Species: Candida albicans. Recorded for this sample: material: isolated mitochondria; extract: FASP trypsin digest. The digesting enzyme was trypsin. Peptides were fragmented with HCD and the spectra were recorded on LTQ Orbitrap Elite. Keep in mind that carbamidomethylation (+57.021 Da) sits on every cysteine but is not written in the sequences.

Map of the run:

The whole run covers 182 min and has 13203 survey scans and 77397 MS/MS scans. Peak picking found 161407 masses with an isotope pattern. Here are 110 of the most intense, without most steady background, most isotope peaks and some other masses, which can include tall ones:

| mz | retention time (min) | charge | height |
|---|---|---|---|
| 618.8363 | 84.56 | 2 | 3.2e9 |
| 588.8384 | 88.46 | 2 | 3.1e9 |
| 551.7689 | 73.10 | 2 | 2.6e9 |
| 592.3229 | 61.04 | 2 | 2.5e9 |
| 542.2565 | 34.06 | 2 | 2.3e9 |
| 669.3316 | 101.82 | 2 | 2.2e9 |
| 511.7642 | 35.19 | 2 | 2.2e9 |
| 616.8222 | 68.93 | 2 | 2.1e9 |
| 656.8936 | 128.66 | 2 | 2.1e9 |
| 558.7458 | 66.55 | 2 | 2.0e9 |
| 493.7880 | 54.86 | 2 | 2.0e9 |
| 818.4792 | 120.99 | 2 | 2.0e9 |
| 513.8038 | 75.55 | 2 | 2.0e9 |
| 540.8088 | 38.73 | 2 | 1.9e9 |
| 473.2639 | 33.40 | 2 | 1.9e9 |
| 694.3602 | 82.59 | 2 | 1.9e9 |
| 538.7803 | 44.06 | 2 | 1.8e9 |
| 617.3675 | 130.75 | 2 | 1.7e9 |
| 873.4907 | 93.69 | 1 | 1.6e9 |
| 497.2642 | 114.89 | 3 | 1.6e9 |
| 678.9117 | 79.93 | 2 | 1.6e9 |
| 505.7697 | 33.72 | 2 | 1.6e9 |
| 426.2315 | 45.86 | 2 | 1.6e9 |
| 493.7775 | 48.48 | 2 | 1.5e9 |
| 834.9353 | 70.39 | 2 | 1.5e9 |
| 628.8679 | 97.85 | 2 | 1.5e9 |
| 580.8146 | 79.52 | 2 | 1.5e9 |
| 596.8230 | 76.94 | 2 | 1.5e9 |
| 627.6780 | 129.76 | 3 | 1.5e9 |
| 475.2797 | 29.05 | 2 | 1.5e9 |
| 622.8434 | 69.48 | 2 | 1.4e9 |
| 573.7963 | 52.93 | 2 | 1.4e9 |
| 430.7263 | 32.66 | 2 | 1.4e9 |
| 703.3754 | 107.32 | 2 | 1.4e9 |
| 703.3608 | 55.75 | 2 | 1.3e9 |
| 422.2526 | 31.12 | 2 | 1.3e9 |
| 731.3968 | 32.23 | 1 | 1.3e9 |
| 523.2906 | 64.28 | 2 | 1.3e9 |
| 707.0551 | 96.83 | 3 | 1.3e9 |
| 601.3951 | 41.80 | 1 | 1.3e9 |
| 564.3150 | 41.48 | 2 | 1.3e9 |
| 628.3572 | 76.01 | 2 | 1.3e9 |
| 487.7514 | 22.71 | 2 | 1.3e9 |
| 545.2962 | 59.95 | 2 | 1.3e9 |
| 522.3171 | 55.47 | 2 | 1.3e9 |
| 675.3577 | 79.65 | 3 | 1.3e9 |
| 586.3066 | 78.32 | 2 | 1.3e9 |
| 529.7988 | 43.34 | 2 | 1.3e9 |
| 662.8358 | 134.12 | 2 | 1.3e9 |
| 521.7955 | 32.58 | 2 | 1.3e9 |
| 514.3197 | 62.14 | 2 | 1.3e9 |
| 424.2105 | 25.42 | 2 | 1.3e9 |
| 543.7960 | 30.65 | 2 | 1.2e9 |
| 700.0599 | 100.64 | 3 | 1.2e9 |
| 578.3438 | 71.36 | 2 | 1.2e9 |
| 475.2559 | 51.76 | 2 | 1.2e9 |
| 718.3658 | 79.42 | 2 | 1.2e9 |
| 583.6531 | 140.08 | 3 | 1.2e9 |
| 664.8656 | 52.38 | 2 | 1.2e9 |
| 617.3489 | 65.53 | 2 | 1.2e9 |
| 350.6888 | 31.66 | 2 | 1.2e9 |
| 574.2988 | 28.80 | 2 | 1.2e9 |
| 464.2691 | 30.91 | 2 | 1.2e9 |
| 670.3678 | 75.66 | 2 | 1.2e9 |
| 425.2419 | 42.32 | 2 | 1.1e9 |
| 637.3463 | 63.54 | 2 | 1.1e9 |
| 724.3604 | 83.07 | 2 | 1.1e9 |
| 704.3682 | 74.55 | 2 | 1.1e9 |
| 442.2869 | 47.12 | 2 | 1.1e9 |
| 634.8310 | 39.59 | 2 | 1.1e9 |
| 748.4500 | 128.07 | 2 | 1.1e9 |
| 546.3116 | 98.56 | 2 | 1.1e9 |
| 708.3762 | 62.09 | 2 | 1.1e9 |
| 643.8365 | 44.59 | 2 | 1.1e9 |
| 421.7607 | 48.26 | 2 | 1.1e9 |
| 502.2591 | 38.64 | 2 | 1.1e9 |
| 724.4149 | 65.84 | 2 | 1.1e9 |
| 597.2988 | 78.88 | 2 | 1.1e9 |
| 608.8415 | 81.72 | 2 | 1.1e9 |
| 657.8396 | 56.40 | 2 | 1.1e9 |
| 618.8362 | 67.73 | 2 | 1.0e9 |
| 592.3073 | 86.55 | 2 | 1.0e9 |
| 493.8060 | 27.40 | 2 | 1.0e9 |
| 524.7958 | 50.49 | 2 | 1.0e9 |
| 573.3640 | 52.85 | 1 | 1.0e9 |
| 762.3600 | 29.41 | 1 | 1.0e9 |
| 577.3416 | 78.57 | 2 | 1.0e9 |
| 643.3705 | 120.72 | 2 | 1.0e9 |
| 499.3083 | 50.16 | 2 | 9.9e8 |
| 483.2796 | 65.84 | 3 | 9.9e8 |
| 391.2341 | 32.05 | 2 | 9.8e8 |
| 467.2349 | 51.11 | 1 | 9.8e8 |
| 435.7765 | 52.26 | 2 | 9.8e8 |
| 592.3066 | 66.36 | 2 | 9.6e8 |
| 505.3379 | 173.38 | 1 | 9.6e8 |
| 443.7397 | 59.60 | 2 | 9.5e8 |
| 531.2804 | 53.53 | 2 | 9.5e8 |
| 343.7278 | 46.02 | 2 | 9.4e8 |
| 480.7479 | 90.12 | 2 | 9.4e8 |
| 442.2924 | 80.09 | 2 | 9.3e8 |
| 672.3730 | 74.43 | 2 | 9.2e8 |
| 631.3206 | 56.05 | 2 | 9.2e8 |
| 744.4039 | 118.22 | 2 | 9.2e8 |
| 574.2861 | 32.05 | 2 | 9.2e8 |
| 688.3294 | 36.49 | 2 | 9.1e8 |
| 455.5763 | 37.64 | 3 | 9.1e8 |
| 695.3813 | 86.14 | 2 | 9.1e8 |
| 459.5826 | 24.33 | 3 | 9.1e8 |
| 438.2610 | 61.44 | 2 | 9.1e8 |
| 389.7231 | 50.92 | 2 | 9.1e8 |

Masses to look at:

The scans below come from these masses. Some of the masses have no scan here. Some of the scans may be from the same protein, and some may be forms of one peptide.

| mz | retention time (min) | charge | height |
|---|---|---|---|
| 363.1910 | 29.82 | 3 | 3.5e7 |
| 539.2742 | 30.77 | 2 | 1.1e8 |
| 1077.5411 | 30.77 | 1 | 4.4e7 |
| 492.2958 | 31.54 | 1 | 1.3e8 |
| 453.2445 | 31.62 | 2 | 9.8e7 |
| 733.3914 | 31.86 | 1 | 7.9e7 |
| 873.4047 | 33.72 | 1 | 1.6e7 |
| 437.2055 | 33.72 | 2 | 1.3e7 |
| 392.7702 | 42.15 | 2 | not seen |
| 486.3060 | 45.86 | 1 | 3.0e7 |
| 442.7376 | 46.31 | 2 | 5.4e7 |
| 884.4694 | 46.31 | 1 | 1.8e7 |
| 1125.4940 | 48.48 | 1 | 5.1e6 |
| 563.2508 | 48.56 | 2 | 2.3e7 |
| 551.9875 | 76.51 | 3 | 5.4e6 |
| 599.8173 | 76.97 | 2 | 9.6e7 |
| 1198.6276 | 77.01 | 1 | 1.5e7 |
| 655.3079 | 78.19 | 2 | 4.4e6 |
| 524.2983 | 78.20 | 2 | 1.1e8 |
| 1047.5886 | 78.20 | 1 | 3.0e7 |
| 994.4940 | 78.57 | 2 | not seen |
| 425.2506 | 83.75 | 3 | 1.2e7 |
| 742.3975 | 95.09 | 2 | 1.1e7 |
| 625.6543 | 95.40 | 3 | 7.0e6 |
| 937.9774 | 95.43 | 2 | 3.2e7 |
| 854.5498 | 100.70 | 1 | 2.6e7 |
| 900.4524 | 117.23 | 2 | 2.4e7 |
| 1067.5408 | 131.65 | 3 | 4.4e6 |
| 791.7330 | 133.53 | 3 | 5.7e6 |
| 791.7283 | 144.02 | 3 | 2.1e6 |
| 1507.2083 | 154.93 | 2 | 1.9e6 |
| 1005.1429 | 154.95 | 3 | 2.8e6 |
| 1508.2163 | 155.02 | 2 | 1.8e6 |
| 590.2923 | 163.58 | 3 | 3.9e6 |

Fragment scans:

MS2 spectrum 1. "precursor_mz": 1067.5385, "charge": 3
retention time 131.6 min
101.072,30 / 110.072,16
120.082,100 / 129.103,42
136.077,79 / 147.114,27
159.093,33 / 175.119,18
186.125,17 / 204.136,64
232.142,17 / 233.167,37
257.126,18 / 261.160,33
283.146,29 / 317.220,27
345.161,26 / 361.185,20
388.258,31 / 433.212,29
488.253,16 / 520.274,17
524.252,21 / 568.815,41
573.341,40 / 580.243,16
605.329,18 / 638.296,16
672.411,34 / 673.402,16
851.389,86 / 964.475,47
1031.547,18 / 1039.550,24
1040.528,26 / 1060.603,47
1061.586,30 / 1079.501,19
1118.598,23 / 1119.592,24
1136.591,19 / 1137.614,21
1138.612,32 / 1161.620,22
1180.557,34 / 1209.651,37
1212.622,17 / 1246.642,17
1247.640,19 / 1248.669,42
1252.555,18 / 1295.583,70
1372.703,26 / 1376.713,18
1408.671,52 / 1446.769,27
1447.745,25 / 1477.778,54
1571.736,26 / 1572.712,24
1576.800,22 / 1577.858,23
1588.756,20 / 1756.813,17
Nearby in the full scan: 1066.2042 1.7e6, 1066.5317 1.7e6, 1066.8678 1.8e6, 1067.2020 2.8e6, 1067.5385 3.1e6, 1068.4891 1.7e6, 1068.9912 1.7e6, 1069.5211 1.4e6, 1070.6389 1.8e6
ID: unknown
Some peaks fit a peptide that may have been co-isolated: LCAEVRPNVVAYTDSFQQSDMIVNAAIGK (3+, m/z 1066.20): y1 147.11, y2 204.14, y3 317.22, b3 345.16, y4 388.26, y12 1246.64, b12 1372.70

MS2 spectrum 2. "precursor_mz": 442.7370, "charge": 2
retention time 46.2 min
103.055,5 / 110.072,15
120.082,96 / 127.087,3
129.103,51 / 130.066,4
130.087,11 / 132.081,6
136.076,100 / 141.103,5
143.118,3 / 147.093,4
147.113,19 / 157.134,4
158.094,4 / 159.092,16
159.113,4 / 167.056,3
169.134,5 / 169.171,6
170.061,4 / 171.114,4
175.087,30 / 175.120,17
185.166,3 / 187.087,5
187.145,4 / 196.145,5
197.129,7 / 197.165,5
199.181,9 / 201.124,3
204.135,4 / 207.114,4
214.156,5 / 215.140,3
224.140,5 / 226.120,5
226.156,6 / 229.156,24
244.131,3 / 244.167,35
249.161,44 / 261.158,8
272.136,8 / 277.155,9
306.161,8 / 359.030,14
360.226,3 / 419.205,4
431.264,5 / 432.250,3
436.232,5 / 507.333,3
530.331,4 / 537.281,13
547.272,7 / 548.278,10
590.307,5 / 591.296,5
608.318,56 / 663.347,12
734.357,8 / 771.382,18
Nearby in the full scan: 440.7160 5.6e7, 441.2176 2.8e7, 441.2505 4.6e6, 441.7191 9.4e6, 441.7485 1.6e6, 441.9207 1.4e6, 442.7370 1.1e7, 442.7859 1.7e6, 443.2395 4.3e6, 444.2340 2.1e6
ID: LYATFNR, probability 99%
Protein: Small ribosomal subunit protein uS11m (CAALFM_C601980CA, A0A1D8PPR6)
Peak assignments:
- 175.12: y1
- 436.23: y3
- 537.28: y4
- 608.32: y5
- 771.38: y6
- 277.16: b2
- 158.09: y1-NH3
- 272.14: y2-NH3
- 419.21: y3-NH3
- 590.31: y5-H2O
- 591.30: y5-NH3
- 249.16: a2
- 120.08: imm(F)
- 136.08: imm(Y)

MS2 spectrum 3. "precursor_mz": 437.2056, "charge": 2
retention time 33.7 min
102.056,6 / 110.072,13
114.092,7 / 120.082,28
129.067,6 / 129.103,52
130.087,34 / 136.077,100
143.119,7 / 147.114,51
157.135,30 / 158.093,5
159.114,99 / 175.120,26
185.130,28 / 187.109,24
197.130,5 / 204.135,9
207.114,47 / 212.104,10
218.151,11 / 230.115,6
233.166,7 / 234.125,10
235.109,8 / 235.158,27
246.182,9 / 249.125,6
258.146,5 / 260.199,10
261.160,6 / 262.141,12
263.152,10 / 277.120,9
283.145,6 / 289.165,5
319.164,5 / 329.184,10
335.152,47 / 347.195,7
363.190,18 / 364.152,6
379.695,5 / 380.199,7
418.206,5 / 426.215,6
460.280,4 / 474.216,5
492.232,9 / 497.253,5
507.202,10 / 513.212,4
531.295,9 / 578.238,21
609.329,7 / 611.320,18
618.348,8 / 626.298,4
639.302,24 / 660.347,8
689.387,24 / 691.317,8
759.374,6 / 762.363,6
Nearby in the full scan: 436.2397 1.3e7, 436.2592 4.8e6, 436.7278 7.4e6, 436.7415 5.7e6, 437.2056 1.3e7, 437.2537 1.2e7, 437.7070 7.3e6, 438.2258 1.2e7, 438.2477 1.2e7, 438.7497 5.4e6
ID: AYFETDK, probability 99%
Protein: Eukaryotic peptide chain release factor GTP-binding subunit (SUP35, O13354)
Peak assignments:
- 147.11: y1
- 262.14: y2
- 363.19: y3
- 492.23: y4
- 639.30: y5
- 235.11: b2
- 129.10: y1-H2O
- 130.09: y1-NH3
- 207.11: a2
- 102.06: imm(E)
- 120.08: imm(F)
- 136.08: imm(Y)

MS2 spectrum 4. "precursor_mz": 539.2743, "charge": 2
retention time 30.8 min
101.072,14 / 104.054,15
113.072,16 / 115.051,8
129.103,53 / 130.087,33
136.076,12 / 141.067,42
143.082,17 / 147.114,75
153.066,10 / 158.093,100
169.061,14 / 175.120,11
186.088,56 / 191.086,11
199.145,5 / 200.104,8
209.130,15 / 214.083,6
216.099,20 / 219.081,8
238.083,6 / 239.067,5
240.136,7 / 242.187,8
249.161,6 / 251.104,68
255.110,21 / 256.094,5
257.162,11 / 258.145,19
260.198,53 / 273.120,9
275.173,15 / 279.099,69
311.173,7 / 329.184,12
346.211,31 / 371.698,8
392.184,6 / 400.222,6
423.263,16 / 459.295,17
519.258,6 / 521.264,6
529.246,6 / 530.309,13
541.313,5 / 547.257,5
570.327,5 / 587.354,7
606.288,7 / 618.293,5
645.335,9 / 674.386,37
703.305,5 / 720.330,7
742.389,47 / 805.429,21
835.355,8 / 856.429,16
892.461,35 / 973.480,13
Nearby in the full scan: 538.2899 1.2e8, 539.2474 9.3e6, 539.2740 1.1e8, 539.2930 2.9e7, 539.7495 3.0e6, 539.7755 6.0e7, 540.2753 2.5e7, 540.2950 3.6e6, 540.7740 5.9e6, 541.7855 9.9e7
ID: NASMSQLAQK, probability 99%
Protein: Small ribosomal subunit protein uS11m (CAALFM_C601980CA, A0A1D8PPR6)
Peak assignments:
- 147.11: y1
- 275.17: y2
- 346.21: y3
- 459.30: y4
- 587.35: y5
- 674.39: y6
- 805.43: y7
- 892.46: y8
- 186.09: b2
- 273.12: b3
- 129.10: y1-H2O
- 130.09: y1-NH3
- 257.16: y2-H2O
- 258.15: y2-NH3
- 329.18: y3-NH3
- 570.33: y5-NH3
- 169.06: b2-NH3
- 255.11: b3-H2O
- 256.09: b3-NH3
- 158.09: a2
- 191.09: internal SM-CO
- 200.10: internal AQ
- 216.10: internal SQ
- 219.08: internal SM
- 400.22: internal SQLA
- 101.07: imm(Q)
- 104.05: imm(M)

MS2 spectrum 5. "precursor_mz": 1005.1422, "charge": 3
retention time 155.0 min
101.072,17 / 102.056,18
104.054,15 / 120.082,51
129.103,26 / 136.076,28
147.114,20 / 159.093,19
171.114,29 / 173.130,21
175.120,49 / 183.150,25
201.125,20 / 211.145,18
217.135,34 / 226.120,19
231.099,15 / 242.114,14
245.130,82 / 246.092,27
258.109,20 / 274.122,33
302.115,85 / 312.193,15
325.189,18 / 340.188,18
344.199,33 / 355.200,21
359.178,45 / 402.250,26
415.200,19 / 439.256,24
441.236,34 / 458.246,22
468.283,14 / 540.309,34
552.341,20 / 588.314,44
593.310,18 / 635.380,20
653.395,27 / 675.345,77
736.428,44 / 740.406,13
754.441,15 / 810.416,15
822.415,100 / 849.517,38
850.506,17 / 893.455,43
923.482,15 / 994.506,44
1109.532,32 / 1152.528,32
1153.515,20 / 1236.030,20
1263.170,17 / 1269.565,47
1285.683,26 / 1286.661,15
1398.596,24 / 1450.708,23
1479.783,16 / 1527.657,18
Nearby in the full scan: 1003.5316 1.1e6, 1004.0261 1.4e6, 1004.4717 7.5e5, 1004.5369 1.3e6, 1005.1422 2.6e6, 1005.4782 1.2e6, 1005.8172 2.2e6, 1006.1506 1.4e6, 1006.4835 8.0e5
ID: TPIEVLTIFNETEQECDTAFSGEQVR, probability 99%
Protein: Eukaryotic peptide chain release factor GTP-binding subunit (SUP35, O13354)
Peak assignments:
- 175.12: y1
- 402.25: y3
- 588.31: y5
- 675.35: y6
- 822.42: y7
- 893.46: y8
- 994.51: y9
- 1109.53: y10
- 1269.57: y11
- 1398.60: y12
- 312.19: b3
- 441.24: b4
- 540.31: b5
- 653.40: b6
- 754.44: b7
- 635.38: b6-H2O
- 736.43: b7-H2O
- 849.52: b8-H2O
- 171.11: a2
- 183.15: internal PI-CO
- 211.15: internal PI
- 231.10: internal ET
- 258.11: internal EQ
- 340.19: internal PIE
- 439.26: internal PIEV
- 552.34: internal PIEVL
- 101.07: imm(Q)
- 102.06: imm(E)
- 120.08: imm(F)

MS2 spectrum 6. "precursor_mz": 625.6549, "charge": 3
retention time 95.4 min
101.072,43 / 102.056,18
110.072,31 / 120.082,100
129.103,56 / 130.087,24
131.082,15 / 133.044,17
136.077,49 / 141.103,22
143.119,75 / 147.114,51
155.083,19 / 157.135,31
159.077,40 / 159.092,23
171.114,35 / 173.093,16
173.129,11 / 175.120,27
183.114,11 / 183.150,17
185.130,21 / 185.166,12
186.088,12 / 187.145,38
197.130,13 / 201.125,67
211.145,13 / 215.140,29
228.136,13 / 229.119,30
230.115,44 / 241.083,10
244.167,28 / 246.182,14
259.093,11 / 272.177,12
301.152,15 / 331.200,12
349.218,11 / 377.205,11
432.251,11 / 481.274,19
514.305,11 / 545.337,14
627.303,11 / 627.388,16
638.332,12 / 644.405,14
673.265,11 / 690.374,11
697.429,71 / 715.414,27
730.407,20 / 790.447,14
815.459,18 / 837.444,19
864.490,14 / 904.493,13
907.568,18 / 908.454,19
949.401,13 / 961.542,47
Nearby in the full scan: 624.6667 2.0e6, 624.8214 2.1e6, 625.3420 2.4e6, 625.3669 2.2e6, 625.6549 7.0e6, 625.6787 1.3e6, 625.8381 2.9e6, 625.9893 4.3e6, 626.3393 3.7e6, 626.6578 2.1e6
ID: GIEEEDLQPGYVLTSPK, probability 99%
Protein: Eukaryotic peptide chain release factor GTP-binding subunit (SUP35, O13354)
Peak assignments:
- 147.11: y1
- 244.17: y2
- 331.20: y3
- 432.25: y4
- 545.34: y5
- 644.41: y6
- 864.49: y8
- 961.54: y9
- 481.27: y9++
- 171.11: b2
- 129.10: y1-H2O
- 130.09: y1-NH3
- 790.45: y7-NH3
- 143.12: a2
- 101.07: imm(Q)
- 102.06: imm(E)
- 136.08: imm(Y)

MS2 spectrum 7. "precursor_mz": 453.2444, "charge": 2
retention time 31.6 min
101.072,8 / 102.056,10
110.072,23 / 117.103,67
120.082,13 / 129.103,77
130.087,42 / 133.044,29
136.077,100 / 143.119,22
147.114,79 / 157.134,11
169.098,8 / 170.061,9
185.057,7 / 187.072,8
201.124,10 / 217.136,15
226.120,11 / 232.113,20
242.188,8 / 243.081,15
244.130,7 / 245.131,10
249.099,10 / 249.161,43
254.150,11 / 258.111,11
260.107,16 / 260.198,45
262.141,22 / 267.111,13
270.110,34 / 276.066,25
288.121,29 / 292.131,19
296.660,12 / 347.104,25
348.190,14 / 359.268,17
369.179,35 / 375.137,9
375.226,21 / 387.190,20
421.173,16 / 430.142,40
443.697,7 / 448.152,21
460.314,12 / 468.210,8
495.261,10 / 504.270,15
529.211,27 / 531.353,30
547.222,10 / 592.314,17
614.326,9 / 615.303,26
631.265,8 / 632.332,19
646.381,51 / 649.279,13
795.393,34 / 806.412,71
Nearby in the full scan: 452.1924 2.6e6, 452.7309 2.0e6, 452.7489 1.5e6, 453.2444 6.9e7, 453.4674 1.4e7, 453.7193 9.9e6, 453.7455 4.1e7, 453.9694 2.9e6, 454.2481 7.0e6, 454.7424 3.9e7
ID: VCDATVLK, probability 99%
Protein: Small ribosomal subunit protein uS11m (CAALFM_C601980CA, A0A1D8PPR6)
Peak assignments:
- 147.11: y1
- 260.20: y2
- 359.27: y3
- 460.31: y4
- 531.35: y5
- 646.38: y6
- 806.41: y7
- 260.11: b2
- 375.14: b3
- 547.22: b5
- 129.10: y1-H2O
- 130.09: y1-NH3
- 242.19: y2-H2O
- 529.21: b5-H2O
- 232.11: a2
- 270.11: internal DAT-H2O
- 288.12: internal DAT
- 347.10: internal CDA
- 387.19: internal DATV
- 448.15: internal CDAT
- 133.04: imm(C(cam))

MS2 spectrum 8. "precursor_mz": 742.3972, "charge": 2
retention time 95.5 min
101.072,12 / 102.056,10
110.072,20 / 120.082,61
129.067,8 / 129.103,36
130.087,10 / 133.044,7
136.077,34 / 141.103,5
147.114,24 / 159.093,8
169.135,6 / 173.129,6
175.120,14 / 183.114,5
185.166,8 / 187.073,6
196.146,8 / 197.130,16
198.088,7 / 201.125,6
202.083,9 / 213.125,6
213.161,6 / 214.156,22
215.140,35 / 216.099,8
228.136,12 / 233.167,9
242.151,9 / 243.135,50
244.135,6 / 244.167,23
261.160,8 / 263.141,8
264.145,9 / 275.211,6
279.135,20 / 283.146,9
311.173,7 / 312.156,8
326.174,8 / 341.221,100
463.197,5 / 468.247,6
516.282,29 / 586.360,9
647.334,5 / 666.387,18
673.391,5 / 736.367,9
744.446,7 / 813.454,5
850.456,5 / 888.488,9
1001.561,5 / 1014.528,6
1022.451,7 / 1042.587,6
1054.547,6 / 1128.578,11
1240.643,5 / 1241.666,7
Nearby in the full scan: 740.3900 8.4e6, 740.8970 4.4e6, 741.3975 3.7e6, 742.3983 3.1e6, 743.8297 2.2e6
ID: IEINSNFPIDPPK, probability 99%
Protein: NEDD8-conjugating enzyme UBC12 (CAALFM_C300520WA, Q5A7Q5)
Peak assignments:
- 147.11: y1
- 244.17: y2
- 341.22: y3
- 666.39: y6
- 813.45: y7
- 1014.53: y9
- 1128.58: y10
- 1241.67: y11
- 243.14: b2
- 129.10: y1-H2O
- 130.09: y1-NH3
- 215.14: a2
- 202.08: internal NS
- 228.14: internal IN
- 326.17: internal PID
- 463.20: internal NSNF
- 102.06: imm(E)
- 120.08: imm(F)

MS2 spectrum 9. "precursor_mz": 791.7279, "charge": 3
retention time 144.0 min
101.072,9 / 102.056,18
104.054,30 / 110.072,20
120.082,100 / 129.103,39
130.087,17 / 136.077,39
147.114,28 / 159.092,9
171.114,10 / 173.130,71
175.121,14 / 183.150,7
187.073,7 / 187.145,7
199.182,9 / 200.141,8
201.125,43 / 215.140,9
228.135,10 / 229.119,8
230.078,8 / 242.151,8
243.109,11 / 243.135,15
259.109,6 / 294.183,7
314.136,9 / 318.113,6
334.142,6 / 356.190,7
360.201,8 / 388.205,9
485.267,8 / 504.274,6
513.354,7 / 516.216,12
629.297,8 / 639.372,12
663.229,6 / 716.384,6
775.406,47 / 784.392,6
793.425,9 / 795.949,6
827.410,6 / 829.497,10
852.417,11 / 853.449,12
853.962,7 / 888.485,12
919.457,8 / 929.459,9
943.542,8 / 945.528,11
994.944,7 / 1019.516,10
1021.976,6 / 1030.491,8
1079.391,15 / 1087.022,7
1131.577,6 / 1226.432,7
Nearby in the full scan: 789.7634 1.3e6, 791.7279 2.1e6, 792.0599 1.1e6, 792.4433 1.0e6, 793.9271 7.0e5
ID: SILSN[Deamidated]GFSCVMHLHTAIEEVK, probability 75%
Protein: Eukaryotic peptide chain release factor GTP-binding subunit (SUP35, O13354), if the peptide is right
Peak assignments:
- 147.11: y1
- 504.27: y4
- 827.41: y14++
- 929.46: y16++
- 1030.49: y18++
- 1087.02: y19++
- 201.13: b2
- 129.10: y1-H2O
- 130.09: y1-NH3
- 1021.98: y18-NH3++
- 173.13: a2
- 102.06: imm(E)
- 104.05: imm(M)
- 110.07: imm(H)
- 120.08: imm(F)

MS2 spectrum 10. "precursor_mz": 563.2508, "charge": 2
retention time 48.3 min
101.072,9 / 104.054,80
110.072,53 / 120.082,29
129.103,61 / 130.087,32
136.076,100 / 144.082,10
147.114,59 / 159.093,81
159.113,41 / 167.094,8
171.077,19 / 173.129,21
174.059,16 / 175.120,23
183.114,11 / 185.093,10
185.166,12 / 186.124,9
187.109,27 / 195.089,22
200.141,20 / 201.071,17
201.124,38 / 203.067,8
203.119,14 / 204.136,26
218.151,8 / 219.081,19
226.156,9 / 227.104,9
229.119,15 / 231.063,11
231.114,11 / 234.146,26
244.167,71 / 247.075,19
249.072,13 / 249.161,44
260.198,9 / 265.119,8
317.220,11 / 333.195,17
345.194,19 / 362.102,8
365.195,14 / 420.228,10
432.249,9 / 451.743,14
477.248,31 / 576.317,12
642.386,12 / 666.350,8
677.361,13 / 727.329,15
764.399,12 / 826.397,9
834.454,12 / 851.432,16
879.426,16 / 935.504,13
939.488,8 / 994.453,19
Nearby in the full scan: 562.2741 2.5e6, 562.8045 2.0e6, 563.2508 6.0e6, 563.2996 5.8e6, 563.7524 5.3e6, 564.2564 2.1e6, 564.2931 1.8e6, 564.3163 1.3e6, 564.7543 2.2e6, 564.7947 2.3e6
ID: MDDSTVGWSK, probability 99%
Protein: Eukaryotic peptide chain release factor GTP-binding subunit (SUP35, O13354)
Peak assignments:
- 147.11: y1
- 234.15: y2
- 420.23: y3
- 477.25: y4
- 576.32: y5
- 677.36: y6
- 764.40: y7
- 879.43: y8
- 994.45: y9
- 247.08: b2
- 362.10: b3
- 129.10: y1-H2O
- 130.09: y1-NH3
- 219.08: a2
- 104.05: imm(M)
- 159.09: imm(W)

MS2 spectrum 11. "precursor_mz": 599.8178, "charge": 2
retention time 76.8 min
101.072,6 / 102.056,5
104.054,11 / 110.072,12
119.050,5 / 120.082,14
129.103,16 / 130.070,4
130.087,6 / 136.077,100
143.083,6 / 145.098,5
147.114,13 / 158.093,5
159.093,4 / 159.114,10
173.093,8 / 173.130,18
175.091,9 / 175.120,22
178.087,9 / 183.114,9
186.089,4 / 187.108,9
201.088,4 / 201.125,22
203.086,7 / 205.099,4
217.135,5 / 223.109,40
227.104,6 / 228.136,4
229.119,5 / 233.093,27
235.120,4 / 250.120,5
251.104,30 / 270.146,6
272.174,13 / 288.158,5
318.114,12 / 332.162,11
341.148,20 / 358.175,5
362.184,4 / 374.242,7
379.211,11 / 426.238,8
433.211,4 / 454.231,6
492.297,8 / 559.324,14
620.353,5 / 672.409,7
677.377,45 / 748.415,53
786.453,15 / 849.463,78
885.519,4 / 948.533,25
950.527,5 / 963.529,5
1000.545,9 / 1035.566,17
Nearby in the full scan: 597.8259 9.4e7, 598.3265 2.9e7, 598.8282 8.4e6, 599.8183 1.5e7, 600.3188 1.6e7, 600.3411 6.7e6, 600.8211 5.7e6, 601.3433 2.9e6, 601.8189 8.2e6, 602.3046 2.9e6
ID: YSVTAGQLGFR, probability 99%
Protein: Small ribosomal subunit protein uS11m (CAALFM_C601980CA, A0A1D8PPR6)
Peak assignments:
- 175.12: y1
- 379.21: y3
- 492.30: y4
- 620.35: y5
- 677.38: y6
- 748.42: y7
- 849.46: y8
- 948.53: y9
- 1035.57: y10
- 251.10: b2
- 158.09: y1-NH3
- 362.18: y3-NH3
- 233.09: b2-H2O
- 332.16: b3-H2O
- 433.21: b4-H2O
- 223.11: a2
- 145.10: internal TA-CO
- 159.11: internal SV-CO
- 173.09: internal TA
- 173.13: internal VT-CO
- 183.11: internal VT-H2O
- 186.09: internal GQ
- 187.11: internal SV
- 201.13: internal VT
- 205.10: internal GF
- 270.15: internal SVT-H2O
- 288.16: internal SVT
- 358.18: internal TAGQ
- 101.07: imm(Q)
- 120.08: imm(F)
- 136.08: imm(Y)

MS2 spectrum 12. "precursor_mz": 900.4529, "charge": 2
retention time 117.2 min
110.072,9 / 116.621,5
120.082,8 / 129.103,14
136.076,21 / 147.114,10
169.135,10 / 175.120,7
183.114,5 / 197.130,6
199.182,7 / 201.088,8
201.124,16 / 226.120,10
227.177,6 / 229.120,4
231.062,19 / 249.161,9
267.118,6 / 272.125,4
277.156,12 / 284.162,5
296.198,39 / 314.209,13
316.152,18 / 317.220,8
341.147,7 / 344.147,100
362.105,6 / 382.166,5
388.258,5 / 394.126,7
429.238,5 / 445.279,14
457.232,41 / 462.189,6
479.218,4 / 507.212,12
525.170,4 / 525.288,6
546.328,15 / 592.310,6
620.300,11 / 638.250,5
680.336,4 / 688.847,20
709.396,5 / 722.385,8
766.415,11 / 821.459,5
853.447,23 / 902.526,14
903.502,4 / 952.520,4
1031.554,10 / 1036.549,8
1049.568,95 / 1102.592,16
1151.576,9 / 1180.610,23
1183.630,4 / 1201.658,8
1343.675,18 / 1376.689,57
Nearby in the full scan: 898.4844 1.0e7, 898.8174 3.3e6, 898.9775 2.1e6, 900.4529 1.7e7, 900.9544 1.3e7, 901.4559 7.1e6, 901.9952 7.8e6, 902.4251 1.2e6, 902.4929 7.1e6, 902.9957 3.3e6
ID: DDIIYMPVSGYTGAGLK, probability 99%
Protein: Eukaryotic peptide chain release factor GTP-binding subunit (SUP35, O13354)
Peak assignments:
- 147.11: y1
- 317.22: y3
- 388.26: y4
- 445.28: y5
- 546.33: y6
- 709.40: y7
- 766.42: y8
- 853.45: y9
- 952.52: y10
- 1049.57: y11
- 525.29: y11++
- 1180.61: y12
- 1343.68: y13
- 231.06: b2
- 344.15: b3
- 457.23: b4
- 620.30: b5
- 129.10: y1-H2O
- 1031.55: y11-H2O
- 316.15: a3
- 429.24: a4
- 169.14: internal PV-CO
- 197.13: internal PV
- 199.18: internal II-CO
- 201.12: internal DI-CO
- 227.18: internal II
- 229.12: internal DI
- 249.16: internal IY-CO
- 277.16: internal IY
- 284.16: internal PVS
- 136.08: imm(Y)

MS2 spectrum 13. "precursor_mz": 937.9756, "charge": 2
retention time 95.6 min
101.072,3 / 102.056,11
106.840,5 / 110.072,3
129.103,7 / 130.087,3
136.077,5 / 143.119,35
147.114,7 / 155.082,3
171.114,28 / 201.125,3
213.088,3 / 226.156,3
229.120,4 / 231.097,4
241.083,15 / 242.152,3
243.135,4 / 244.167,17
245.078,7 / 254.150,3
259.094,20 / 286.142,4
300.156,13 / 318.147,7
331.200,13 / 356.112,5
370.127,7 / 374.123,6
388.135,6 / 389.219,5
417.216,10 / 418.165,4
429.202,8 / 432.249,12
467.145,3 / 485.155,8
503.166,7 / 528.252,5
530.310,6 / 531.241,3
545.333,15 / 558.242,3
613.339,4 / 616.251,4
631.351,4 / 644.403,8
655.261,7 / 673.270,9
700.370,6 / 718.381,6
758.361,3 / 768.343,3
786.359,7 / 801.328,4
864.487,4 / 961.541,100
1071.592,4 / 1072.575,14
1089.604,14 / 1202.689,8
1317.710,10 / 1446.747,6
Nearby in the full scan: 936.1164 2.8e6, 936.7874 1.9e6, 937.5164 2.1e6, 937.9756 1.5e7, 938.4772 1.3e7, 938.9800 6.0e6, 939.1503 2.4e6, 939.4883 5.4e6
Same neutral mass as scan 6, at another charge and at about the same time. Shared peaks include scan 6's y1, y2, y3, y4, y5, y6, y8 and y9.
ID: GIEEEDLQPGYVLTSPK, probability 99%
Protein: Eukaryotic peptide chain release factor GTP-binding subunit (SUP35, O13354)
Peak assignments:
- 147.11: y1
- 244.17: y2
- 331.20: y3
- 432.25: y4
- 545.33: y5
- 644.40: y6
- 864.49: y8
- 961.54: y9
- 1089.60: y10
- 1202.69: y11
- 1317.71: y12
- 1446.75: y13
- 171.11: b2
- 300.16: b3
- 429.20: b4
- 558.24: b5
- 673.27: b6
- 786.36: b7
- 129.10: y1-H2O
- 130.09: y1-NH3
- 226.16: y2-H2O
- 1071.59: y10-H2O
- 1072.58: y10-NH3
- 655.26: b6-H2O
- 768.34: b7-H2O
- 143.12: a2
- 758.36: a7
- 155.08: internal PG
- 201.13: internal DL-CO
- 229.12: internal DL
- 231.10: internal EE-CO
- 241.08: internal EE-H2O
- 242.15: internal LQ
- 243.14: internal IE
- 245.08: internal ED
- 259.09: internal EE
- 286.14: internal TSP
- 318.15: internal PGY
- 356.11: internal EED-H2O
- 370.13: internal EEE-H2O
- 374.12: internal EED
- 388.14: internal EEE
- 417.22: internal PGYV
- 503.17: internal EEED
- 631.35: internal PGYVLT
- 101.07: imm(Q)
- 102.06: imm(E)
- 136.08: imm(Y)

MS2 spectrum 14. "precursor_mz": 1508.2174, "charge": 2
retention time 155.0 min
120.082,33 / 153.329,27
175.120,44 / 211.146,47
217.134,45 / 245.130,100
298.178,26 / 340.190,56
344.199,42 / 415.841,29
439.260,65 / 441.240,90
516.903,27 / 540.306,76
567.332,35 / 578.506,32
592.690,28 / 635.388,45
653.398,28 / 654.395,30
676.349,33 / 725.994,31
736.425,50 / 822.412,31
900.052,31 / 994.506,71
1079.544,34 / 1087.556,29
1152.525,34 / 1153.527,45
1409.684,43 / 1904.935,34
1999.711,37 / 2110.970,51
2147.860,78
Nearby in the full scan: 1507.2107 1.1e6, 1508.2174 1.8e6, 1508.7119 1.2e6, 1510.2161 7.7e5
ID: TPIEVLTIFNETEQECDTAFSGEQVR via the M+2 peak, probability 55%
Protein: Eukaryotic peptide chain release factor GTP-binding subunit (SUP35, O13354), if the peptide is right
Peak assignments:
- 175.12: y1
- 822.41: y7
- 994.51: y9
- 441.24: b4
- 540.31: b5
- 653.40: b6
- 1904.94: b16
- 635.39: b6-H2O
- 736.43: b7-H2O
- 340.19: internal PIE
- 439.26: internal PIEV
- 120.08: imm(F)

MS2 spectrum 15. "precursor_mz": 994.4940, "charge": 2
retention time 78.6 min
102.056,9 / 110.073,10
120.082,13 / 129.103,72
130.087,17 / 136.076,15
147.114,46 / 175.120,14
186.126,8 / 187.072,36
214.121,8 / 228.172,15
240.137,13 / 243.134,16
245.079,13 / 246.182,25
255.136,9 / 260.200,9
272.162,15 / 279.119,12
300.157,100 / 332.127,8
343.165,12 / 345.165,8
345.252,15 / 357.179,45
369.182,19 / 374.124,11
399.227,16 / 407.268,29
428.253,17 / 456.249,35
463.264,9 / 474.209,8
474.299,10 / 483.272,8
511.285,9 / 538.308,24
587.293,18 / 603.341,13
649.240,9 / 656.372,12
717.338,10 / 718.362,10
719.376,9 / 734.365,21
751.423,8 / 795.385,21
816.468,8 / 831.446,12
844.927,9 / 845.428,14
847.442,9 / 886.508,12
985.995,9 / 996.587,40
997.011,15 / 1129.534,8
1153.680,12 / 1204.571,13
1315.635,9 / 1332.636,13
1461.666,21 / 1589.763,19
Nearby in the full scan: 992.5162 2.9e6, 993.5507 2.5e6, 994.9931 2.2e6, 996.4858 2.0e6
ID: DALVKEQEDEIDEEVVK, probability 99%
Protein: Eukaryotic peptide chain release factor GTP-binding subunit (SUP35, O13354)
Peak assignments:
- 147.11: y1
- 246.18: y2
- 345.25: y3
- 474.30: y4
- 603.34: y5
- 718.36: y6
- 831.45: y7
- 1204.57: y10
- 1332.64: y11
- 1461.67: y12
- 1589.76: y13
- 795.39: y13++
- 844.93: y14++
- 187.07: b2
- 300.16: b3
- 399.23: b4
- 656.37: b6
- 129.10: y1-H2O
- 130.09: y1-NH3
- 228.17: y2-H2O
- 272.16: a3
- 986.00: precursor-NH3++
- 374.12: internal EDE
- 102.06: imm(E)
- 845.43: y14++ iso1

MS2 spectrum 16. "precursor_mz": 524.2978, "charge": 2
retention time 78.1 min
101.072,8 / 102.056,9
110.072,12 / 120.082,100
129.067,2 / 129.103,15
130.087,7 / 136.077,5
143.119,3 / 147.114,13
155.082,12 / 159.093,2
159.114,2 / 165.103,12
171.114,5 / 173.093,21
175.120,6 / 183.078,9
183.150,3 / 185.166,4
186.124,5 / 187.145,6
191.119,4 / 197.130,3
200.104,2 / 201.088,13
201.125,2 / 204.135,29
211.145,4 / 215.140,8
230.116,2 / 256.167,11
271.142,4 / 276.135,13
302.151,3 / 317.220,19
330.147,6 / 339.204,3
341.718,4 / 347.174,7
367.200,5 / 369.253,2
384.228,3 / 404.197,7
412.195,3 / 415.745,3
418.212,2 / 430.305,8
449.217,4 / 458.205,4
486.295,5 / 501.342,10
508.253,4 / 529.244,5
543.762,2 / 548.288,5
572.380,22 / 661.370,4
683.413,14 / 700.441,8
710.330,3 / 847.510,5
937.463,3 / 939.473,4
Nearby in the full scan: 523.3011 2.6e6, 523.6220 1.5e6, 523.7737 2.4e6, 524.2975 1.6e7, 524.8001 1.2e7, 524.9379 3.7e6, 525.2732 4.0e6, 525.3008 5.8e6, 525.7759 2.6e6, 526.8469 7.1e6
ID: EAFQAALLGK, probability 99%
Protein: Small ribosomal subunit protein uS11m (CAALFM_C601980CA, A0A1D8PPR6)
Peak assignments:
- 147.11: y1
- 204.14: y2
- 317.22: y3
- 430.31: y4
- 501.34: y5
- 572.38: y6
- 700.44: y7
- 847.51: y8
- 201.09: b2
- 129.10: y1-H2O
- 130.09: y1-NH3
- 186.12: y2-H2O
- 683.41: y7-NH3
- 415.75: y8-NH3++
- 183.08: b2-H2O
- 330.15: b3-H2O
- 458.21: b4-H2O
- 529.24: b5-H2O
- 102.06: a1
- 173.09: a2
- 143.12: internal LG-CO
- 171.11: internal LG
- 200.10: internal QA
- 256.17: internal AAL
- 271.14: internal QAA
- 276.14: internal FQ
- 347.17: internal AFQ
- 369.25: internal AALL
- 384.23: internal QAAL
- 418.21: internal AFQA
- 101.07: imm(Q)
- 120.08: imm(F)

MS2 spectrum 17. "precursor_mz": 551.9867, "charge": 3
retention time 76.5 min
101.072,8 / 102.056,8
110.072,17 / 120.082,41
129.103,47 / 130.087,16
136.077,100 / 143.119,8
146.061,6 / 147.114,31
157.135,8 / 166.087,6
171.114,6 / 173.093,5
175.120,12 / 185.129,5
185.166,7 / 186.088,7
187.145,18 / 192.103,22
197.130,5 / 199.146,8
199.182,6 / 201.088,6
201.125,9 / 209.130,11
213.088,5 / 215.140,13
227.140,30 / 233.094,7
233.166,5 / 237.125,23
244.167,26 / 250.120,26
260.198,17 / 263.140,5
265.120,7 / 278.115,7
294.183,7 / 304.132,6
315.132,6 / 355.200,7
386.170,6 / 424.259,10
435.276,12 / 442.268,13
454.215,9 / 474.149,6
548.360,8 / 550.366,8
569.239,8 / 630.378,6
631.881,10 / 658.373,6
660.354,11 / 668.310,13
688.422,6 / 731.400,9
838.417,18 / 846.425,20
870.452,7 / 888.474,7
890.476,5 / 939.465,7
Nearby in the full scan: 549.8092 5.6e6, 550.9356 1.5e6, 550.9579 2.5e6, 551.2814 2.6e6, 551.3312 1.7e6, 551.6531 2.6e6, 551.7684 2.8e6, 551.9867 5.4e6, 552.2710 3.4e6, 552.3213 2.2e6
ID: NYIGPHDKIELILK via the M+1 peak, probability 70%
Protein: Small ribosomal subunit protein uS11m (CAALFM_C601980CA, A0A1D8PPR6), if the peptide is right
Peak assignments:
- 147.11: y1
- 260.20: y2
- 187.15: y3++
- 631.88: y11++
- 688.42: y12++
- 278.12: b2
- 129.10: y1-H2O
- 130.09: y1-NH3
- 250.12: a2
- 102.06: imm(E)
- 110.07: imm(H)
- 136.08: imm(Y)

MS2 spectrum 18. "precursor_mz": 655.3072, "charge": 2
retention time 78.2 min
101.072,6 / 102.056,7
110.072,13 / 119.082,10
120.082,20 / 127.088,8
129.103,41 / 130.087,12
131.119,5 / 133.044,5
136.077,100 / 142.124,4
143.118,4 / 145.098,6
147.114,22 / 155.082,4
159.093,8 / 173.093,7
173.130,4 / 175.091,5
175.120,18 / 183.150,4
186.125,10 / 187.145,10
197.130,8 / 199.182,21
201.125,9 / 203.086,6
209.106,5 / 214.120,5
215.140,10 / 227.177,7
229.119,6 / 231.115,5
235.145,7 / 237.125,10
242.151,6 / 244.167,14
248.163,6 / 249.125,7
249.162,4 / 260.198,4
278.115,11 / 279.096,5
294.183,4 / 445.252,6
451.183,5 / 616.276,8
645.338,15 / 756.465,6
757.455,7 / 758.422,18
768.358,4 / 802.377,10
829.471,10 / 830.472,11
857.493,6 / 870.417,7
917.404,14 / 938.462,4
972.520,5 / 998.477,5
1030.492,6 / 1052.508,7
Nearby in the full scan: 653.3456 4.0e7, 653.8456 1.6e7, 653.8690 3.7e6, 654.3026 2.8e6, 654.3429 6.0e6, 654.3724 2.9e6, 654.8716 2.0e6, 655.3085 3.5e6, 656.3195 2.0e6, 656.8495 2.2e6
ID: GGYLDSVYYDR via the M+2 peak, probability 85%
Protein: NEDD8-conjugating enzyme UBC12 (CAALFM_C300520WA, Q5A7Q5)
Peak assignments:
- 175.12: y1
- 616.28: y4
- 802.38: y6
- 917.40: y7
- 1030.49: y8
- 278.12: b3
- 136.08: imm(Y)

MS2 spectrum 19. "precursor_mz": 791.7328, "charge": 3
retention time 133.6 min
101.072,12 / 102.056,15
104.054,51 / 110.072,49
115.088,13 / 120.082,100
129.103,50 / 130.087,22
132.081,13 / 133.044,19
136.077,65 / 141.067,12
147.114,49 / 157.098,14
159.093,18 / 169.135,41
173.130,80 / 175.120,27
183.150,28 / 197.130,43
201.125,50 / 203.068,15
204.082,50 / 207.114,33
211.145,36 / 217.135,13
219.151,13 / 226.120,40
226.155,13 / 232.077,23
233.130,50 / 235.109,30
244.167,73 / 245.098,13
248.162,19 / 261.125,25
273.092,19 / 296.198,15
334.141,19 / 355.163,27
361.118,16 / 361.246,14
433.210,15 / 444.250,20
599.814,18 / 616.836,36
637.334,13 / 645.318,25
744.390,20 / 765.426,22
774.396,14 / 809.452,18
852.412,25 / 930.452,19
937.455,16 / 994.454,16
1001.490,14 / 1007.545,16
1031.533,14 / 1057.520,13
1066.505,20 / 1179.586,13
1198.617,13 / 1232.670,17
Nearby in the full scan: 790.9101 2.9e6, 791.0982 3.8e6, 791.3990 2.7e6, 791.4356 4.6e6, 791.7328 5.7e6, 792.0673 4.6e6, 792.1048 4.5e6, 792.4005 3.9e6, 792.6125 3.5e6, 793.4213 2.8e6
ID: SILSNGFSCVMHLHTAIEEVK via the M+1 peak, probability 25% or SILSN[Deamidated]GFSCVMHLHTAIEEVK, probability 10%
Either deamidation, or the instrument picked a heavier isotope.
Protein: Eukaryotic peptide chain release factor GTP-binding subunit (SUP35, O13354), if the peptide is right
Peak assignments under the best match:
- 147.11: y1
- 201.13: b2
- 129.10: y1-H2O
- 130.09: y1-NH3
- 296.20: b3-H2O
- 173.13: a2
- 102.06: imm(E)
- 104.05: imm(M)
- 110.07: imm(H)
- 120.08: imm(F)
- 133.04: imm(C(cam))

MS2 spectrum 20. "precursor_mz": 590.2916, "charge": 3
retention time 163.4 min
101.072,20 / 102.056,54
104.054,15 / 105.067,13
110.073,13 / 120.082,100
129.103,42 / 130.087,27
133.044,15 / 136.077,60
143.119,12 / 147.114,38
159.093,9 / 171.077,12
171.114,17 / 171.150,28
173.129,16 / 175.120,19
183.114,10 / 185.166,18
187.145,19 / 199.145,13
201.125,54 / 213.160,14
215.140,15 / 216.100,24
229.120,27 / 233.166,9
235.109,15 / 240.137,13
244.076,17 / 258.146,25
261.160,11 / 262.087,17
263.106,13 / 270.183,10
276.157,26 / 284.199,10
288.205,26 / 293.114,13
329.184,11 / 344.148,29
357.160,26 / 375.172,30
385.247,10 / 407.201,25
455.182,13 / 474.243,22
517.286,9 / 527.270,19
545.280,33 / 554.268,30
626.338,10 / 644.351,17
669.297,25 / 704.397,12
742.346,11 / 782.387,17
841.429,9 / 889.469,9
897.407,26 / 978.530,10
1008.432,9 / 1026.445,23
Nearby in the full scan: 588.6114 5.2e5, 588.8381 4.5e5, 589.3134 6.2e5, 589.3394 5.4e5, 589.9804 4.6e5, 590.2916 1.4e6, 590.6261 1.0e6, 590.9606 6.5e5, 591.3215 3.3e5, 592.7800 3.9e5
ID: CTLVAVVEDLDFMEK, probability 99%
Protein: Small ribosomal subunit protein uS11m (CAALFM_C601980CA, A0A1D8PPR6)
Peak assignments:
- 147.11: y1
- 276.16: y2
- 407.20: y3
- 554.27: y4
- 669.30: y5
- 782.39: y6
- 897.41: y7
- 1026.45: y8
- 262.09: b2
- 375.17: b3
- 474.24: b4
- 545.28: b5
- 644.35: b6
- 129.10: y1-H2O
- 130.09: y1-NH3
- 258.15: y2-H2O
- 1008.43: y8-H2O
- 244.08: b2-H2O
- 357.16: b3-H2O
- 527.27: b5-H2O
- 626.34: b6-H2O
- 133.04: a1
- 517.29: a5
- 143.12: internal VA-CO
- 171.11: internal VA
- 171.15: internal VV-CO
- 185.17: internal LV-CO
- 187.15: internal TL-CO
- 199.15: internal VV
- 201.13: internal VE-CO
- 213.16: internal LV
- 215.14: internal TL
- 229.12: internal VE
- 235.11: internal DF-CO
- 263.11: internal DF
- 270.18: internal VAV
- 284.20: internal LVA
- 344.15: internal VED
- 385.25: internal TLVA
- 102.06: imm(E)
- 104.05: imm(M)
- 120.08: imm(F)

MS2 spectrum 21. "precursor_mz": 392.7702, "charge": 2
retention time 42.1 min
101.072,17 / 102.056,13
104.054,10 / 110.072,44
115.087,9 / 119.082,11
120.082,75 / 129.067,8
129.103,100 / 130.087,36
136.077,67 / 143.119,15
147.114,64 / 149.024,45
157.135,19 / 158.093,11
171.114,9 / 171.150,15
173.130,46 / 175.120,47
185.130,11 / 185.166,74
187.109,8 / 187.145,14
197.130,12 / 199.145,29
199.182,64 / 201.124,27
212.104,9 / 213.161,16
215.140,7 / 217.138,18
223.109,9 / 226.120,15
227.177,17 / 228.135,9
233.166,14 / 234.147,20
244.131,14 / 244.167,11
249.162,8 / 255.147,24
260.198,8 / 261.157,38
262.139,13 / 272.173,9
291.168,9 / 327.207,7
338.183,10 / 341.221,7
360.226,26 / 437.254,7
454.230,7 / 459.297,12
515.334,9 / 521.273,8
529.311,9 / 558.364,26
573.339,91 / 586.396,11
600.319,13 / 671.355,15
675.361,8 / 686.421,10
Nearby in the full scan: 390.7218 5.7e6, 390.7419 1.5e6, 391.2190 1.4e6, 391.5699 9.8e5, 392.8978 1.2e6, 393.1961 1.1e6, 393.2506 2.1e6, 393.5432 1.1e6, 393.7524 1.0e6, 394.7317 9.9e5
ID: IIVVVNK, probability 98%
Protein: Eukaryotic peptide chain release factor GTP-binding subunit (SUP35, O13354)
Peak assignments:
- 147.11: y1
- 261.16: y2
- 360.23: y3
- 459.30: y4
- 558.36: y5
- 227.18: b2
- 129.10: y1-H2O
- 130.09: y1-NH3
- 244.13: y2-NH3
- 199.18: a2

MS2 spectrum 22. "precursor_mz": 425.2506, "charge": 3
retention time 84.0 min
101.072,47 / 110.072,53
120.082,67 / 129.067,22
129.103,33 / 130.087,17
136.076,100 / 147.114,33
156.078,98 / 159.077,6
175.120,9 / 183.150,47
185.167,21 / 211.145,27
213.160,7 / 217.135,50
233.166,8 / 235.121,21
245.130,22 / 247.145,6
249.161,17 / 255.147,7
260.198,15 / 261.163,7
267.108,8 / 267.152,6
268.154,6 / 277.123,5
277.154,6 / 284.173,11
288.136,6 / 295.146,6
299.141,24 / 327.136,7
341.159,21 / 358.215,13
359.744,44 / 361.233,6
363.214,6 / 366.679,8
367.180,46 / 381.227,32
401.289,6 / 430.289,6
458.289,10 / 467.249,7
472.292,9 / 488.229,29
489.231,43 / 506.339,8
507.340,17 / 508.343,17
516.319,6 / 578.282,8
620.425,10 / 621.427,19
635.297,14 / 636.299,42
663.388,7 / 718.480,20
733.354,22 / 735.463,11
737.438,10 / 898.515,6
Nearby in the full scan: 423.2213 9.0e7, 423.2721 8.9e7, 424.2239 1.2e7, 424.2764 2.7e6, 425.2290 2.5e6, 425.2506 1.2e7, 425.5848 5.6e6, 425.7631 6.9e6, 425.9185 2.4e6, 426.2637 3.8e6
ID: VLYYLQLPHK, probability 99%
Protein: Small ribosomal subunit protein uS11m (CAALFM_C601980CA, A0A1D8PPR6)
Peak assignments:
- 147.11: y1
- 284.17: y2
- 381.23: y3
- 735.46: y6
- 898.52: y7
- 213.16: b2
- 129.10: y1-H2O
- 130.09: y1-NH3
- 363.21: y3-H2O
- 358.22: b3-H2O
- 185.17: a2
- 101.07: imm(Q)
- 110.07: imm(H)
- 136.08: imm(Y)

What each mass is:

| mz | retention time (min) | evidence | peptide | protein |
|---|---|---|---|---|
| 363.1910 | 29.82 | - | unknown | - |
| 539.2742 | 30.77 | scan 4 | NASMSQLAQK | Small ribosomal subunit protein uS11m (A0A1D8PPR6) |
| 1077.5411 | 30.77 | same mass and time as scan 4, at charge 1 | NASMSQLAQK | Small ribosomal subunit protein uS11m (A0A1D8PPR6) |
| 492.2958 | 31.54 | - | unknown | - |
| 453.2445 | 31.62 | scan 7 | VCDATVLK | Small ribosomal subunit protein uS11m (A0A1D8PPR6) |
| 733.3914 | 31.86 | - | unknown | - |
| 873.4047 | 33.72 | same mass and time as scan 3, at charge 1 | AYFETDK | SUP35 |
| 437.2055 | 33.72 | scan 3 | AYFETDK | SUP35 |
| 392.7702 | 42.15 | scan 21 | IIVVVNK | SUP35 |
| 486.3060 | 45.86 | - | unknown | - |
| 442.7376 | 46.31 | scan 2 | LYATFNR | Small ribosomal subunit protein uS11m (A0A1D8PPR6) |
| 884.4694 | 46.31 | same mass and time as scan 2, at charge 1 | LYATFNR | Small ribosomal subunit protein uS11m (A0A1D8PPR6) |
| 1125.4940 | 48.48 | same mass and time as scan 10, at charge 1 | MDDSTVGWSK | SUP35 |
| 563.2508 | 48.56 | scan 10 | MDDSTVGWSK | SUP35 |
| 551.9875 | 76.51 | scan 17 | NYIGPHDKIELILK via the M+1 peak (uncertain) | Small ribosomal subunit protein uS11m (A0A1D8PPR6), if the peptide is right |
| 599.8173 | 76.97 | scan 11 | YSVTAGQLGFR | Small ribosomal subunit protein uS11m (A0A1D8PPR6) |
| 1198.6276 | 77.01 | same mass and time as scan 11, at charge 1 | YSVTAGQLGFR | Small ribosomal subunit protein uS11m (A0A1D8PPR6) |
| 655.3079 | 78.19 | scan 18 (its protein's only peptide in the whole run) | GGYLDSVYYDR via the M+2 peak | NEDD8-conjugating enzyme UBC12 (Q5A7Q5) (rests on one peptide) |
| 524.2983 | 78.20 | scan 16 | EAFQAALLGK | Small ribosomal subunit protein uS11m (A0A1D8PPR6) |
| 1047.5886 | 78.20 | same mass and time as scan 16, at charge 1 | EAFQAALLGK | Small ribosomal subunit protein uS11m (A0A1D8PPR6) |
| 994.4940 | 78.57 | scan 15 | DALVKEQEDEIDEEVVK | SUP35 |
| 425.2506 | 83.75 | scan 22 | VLYYLQLPHK | Small ribosomal subunit protein uS11m (A0A1D8PPR6) |
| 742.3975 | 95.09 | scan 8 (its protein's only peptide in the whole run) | IEINSNFPIDPPK | NEDD8-conjugating enzyme UBC12 (Q5A7Q5) (rests on one peptide) |
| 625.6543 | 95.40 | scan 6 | GIEEEDLQPGYVLTSPK | SUP35 |
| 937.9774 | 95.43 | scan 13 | GIEEEDLQPGYVLTSPK | SUP35 |
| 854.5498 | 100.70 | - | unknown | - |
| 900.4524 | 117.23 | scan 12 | DDIIYMPVSGYTGAGLK | SUP35 |
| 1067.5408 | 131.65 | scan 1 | unknown | - |
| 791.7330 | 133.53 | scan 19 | SILSNGFSCVMHLHTAIEEVK via the M+1 peak (only a guess) | SUP35, if the peptide is right |
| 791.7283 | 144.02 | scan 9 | SILSN[Deamidated]GFSCVMHLHTAIEEVK (uncertain) | SUP35, if the peptide is right |
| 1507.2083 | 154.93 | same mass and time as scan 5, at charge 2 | TPIEVLTIFNETEQECDTAFSGEQVR | SUP35 |
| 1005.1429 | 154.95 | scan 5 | TPIEVLTIFNETEQECDTAFSGEQVR | SUP35 |
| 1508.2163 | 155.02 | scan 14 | TPIEVLTIFNETEQECDTAFSGEQVR via the M+2 peak (uncertain) | SUP35, if the peptide is right |
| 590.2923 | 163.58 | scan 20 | CTLVAVVEDLDFMEK | Small ribosomal subunit protein uS11m (A0A1D8PPR6) |

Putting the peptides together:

- Scans 2, 4, 7, 11, 16, 20 and 22: 7 peptides of Small ribosomal subunit protein uS11m (CAALFM_C601980CA, A0A1D8PPR6). These scans cover residues 49-58, 73-79, 84-98, 108-117, 120-130, 175-184 and 196-203 of its 215 residues. Scan 17 may belong here too.
- Scans 3, 5, 6, 10, 12, 13, 15 and 21: 7 peptides of Eukaryotic peptide chain release factor GTP-binding subunit (SUP35, O13354). These scans cover residues 268-284, 363-369, 433-449, 471-487, 558-583 and 588-604 of its 715 residues. Scans 9, 14 and 19 may belong here too.
- Scans 8 and 18: 2 peptides of NEDD8-conjugating enzyme UBC12 (CAALFM_C300520WA, Q5A7Q5). These scans cover residues 92-104 and 182-192 of its 194 residues.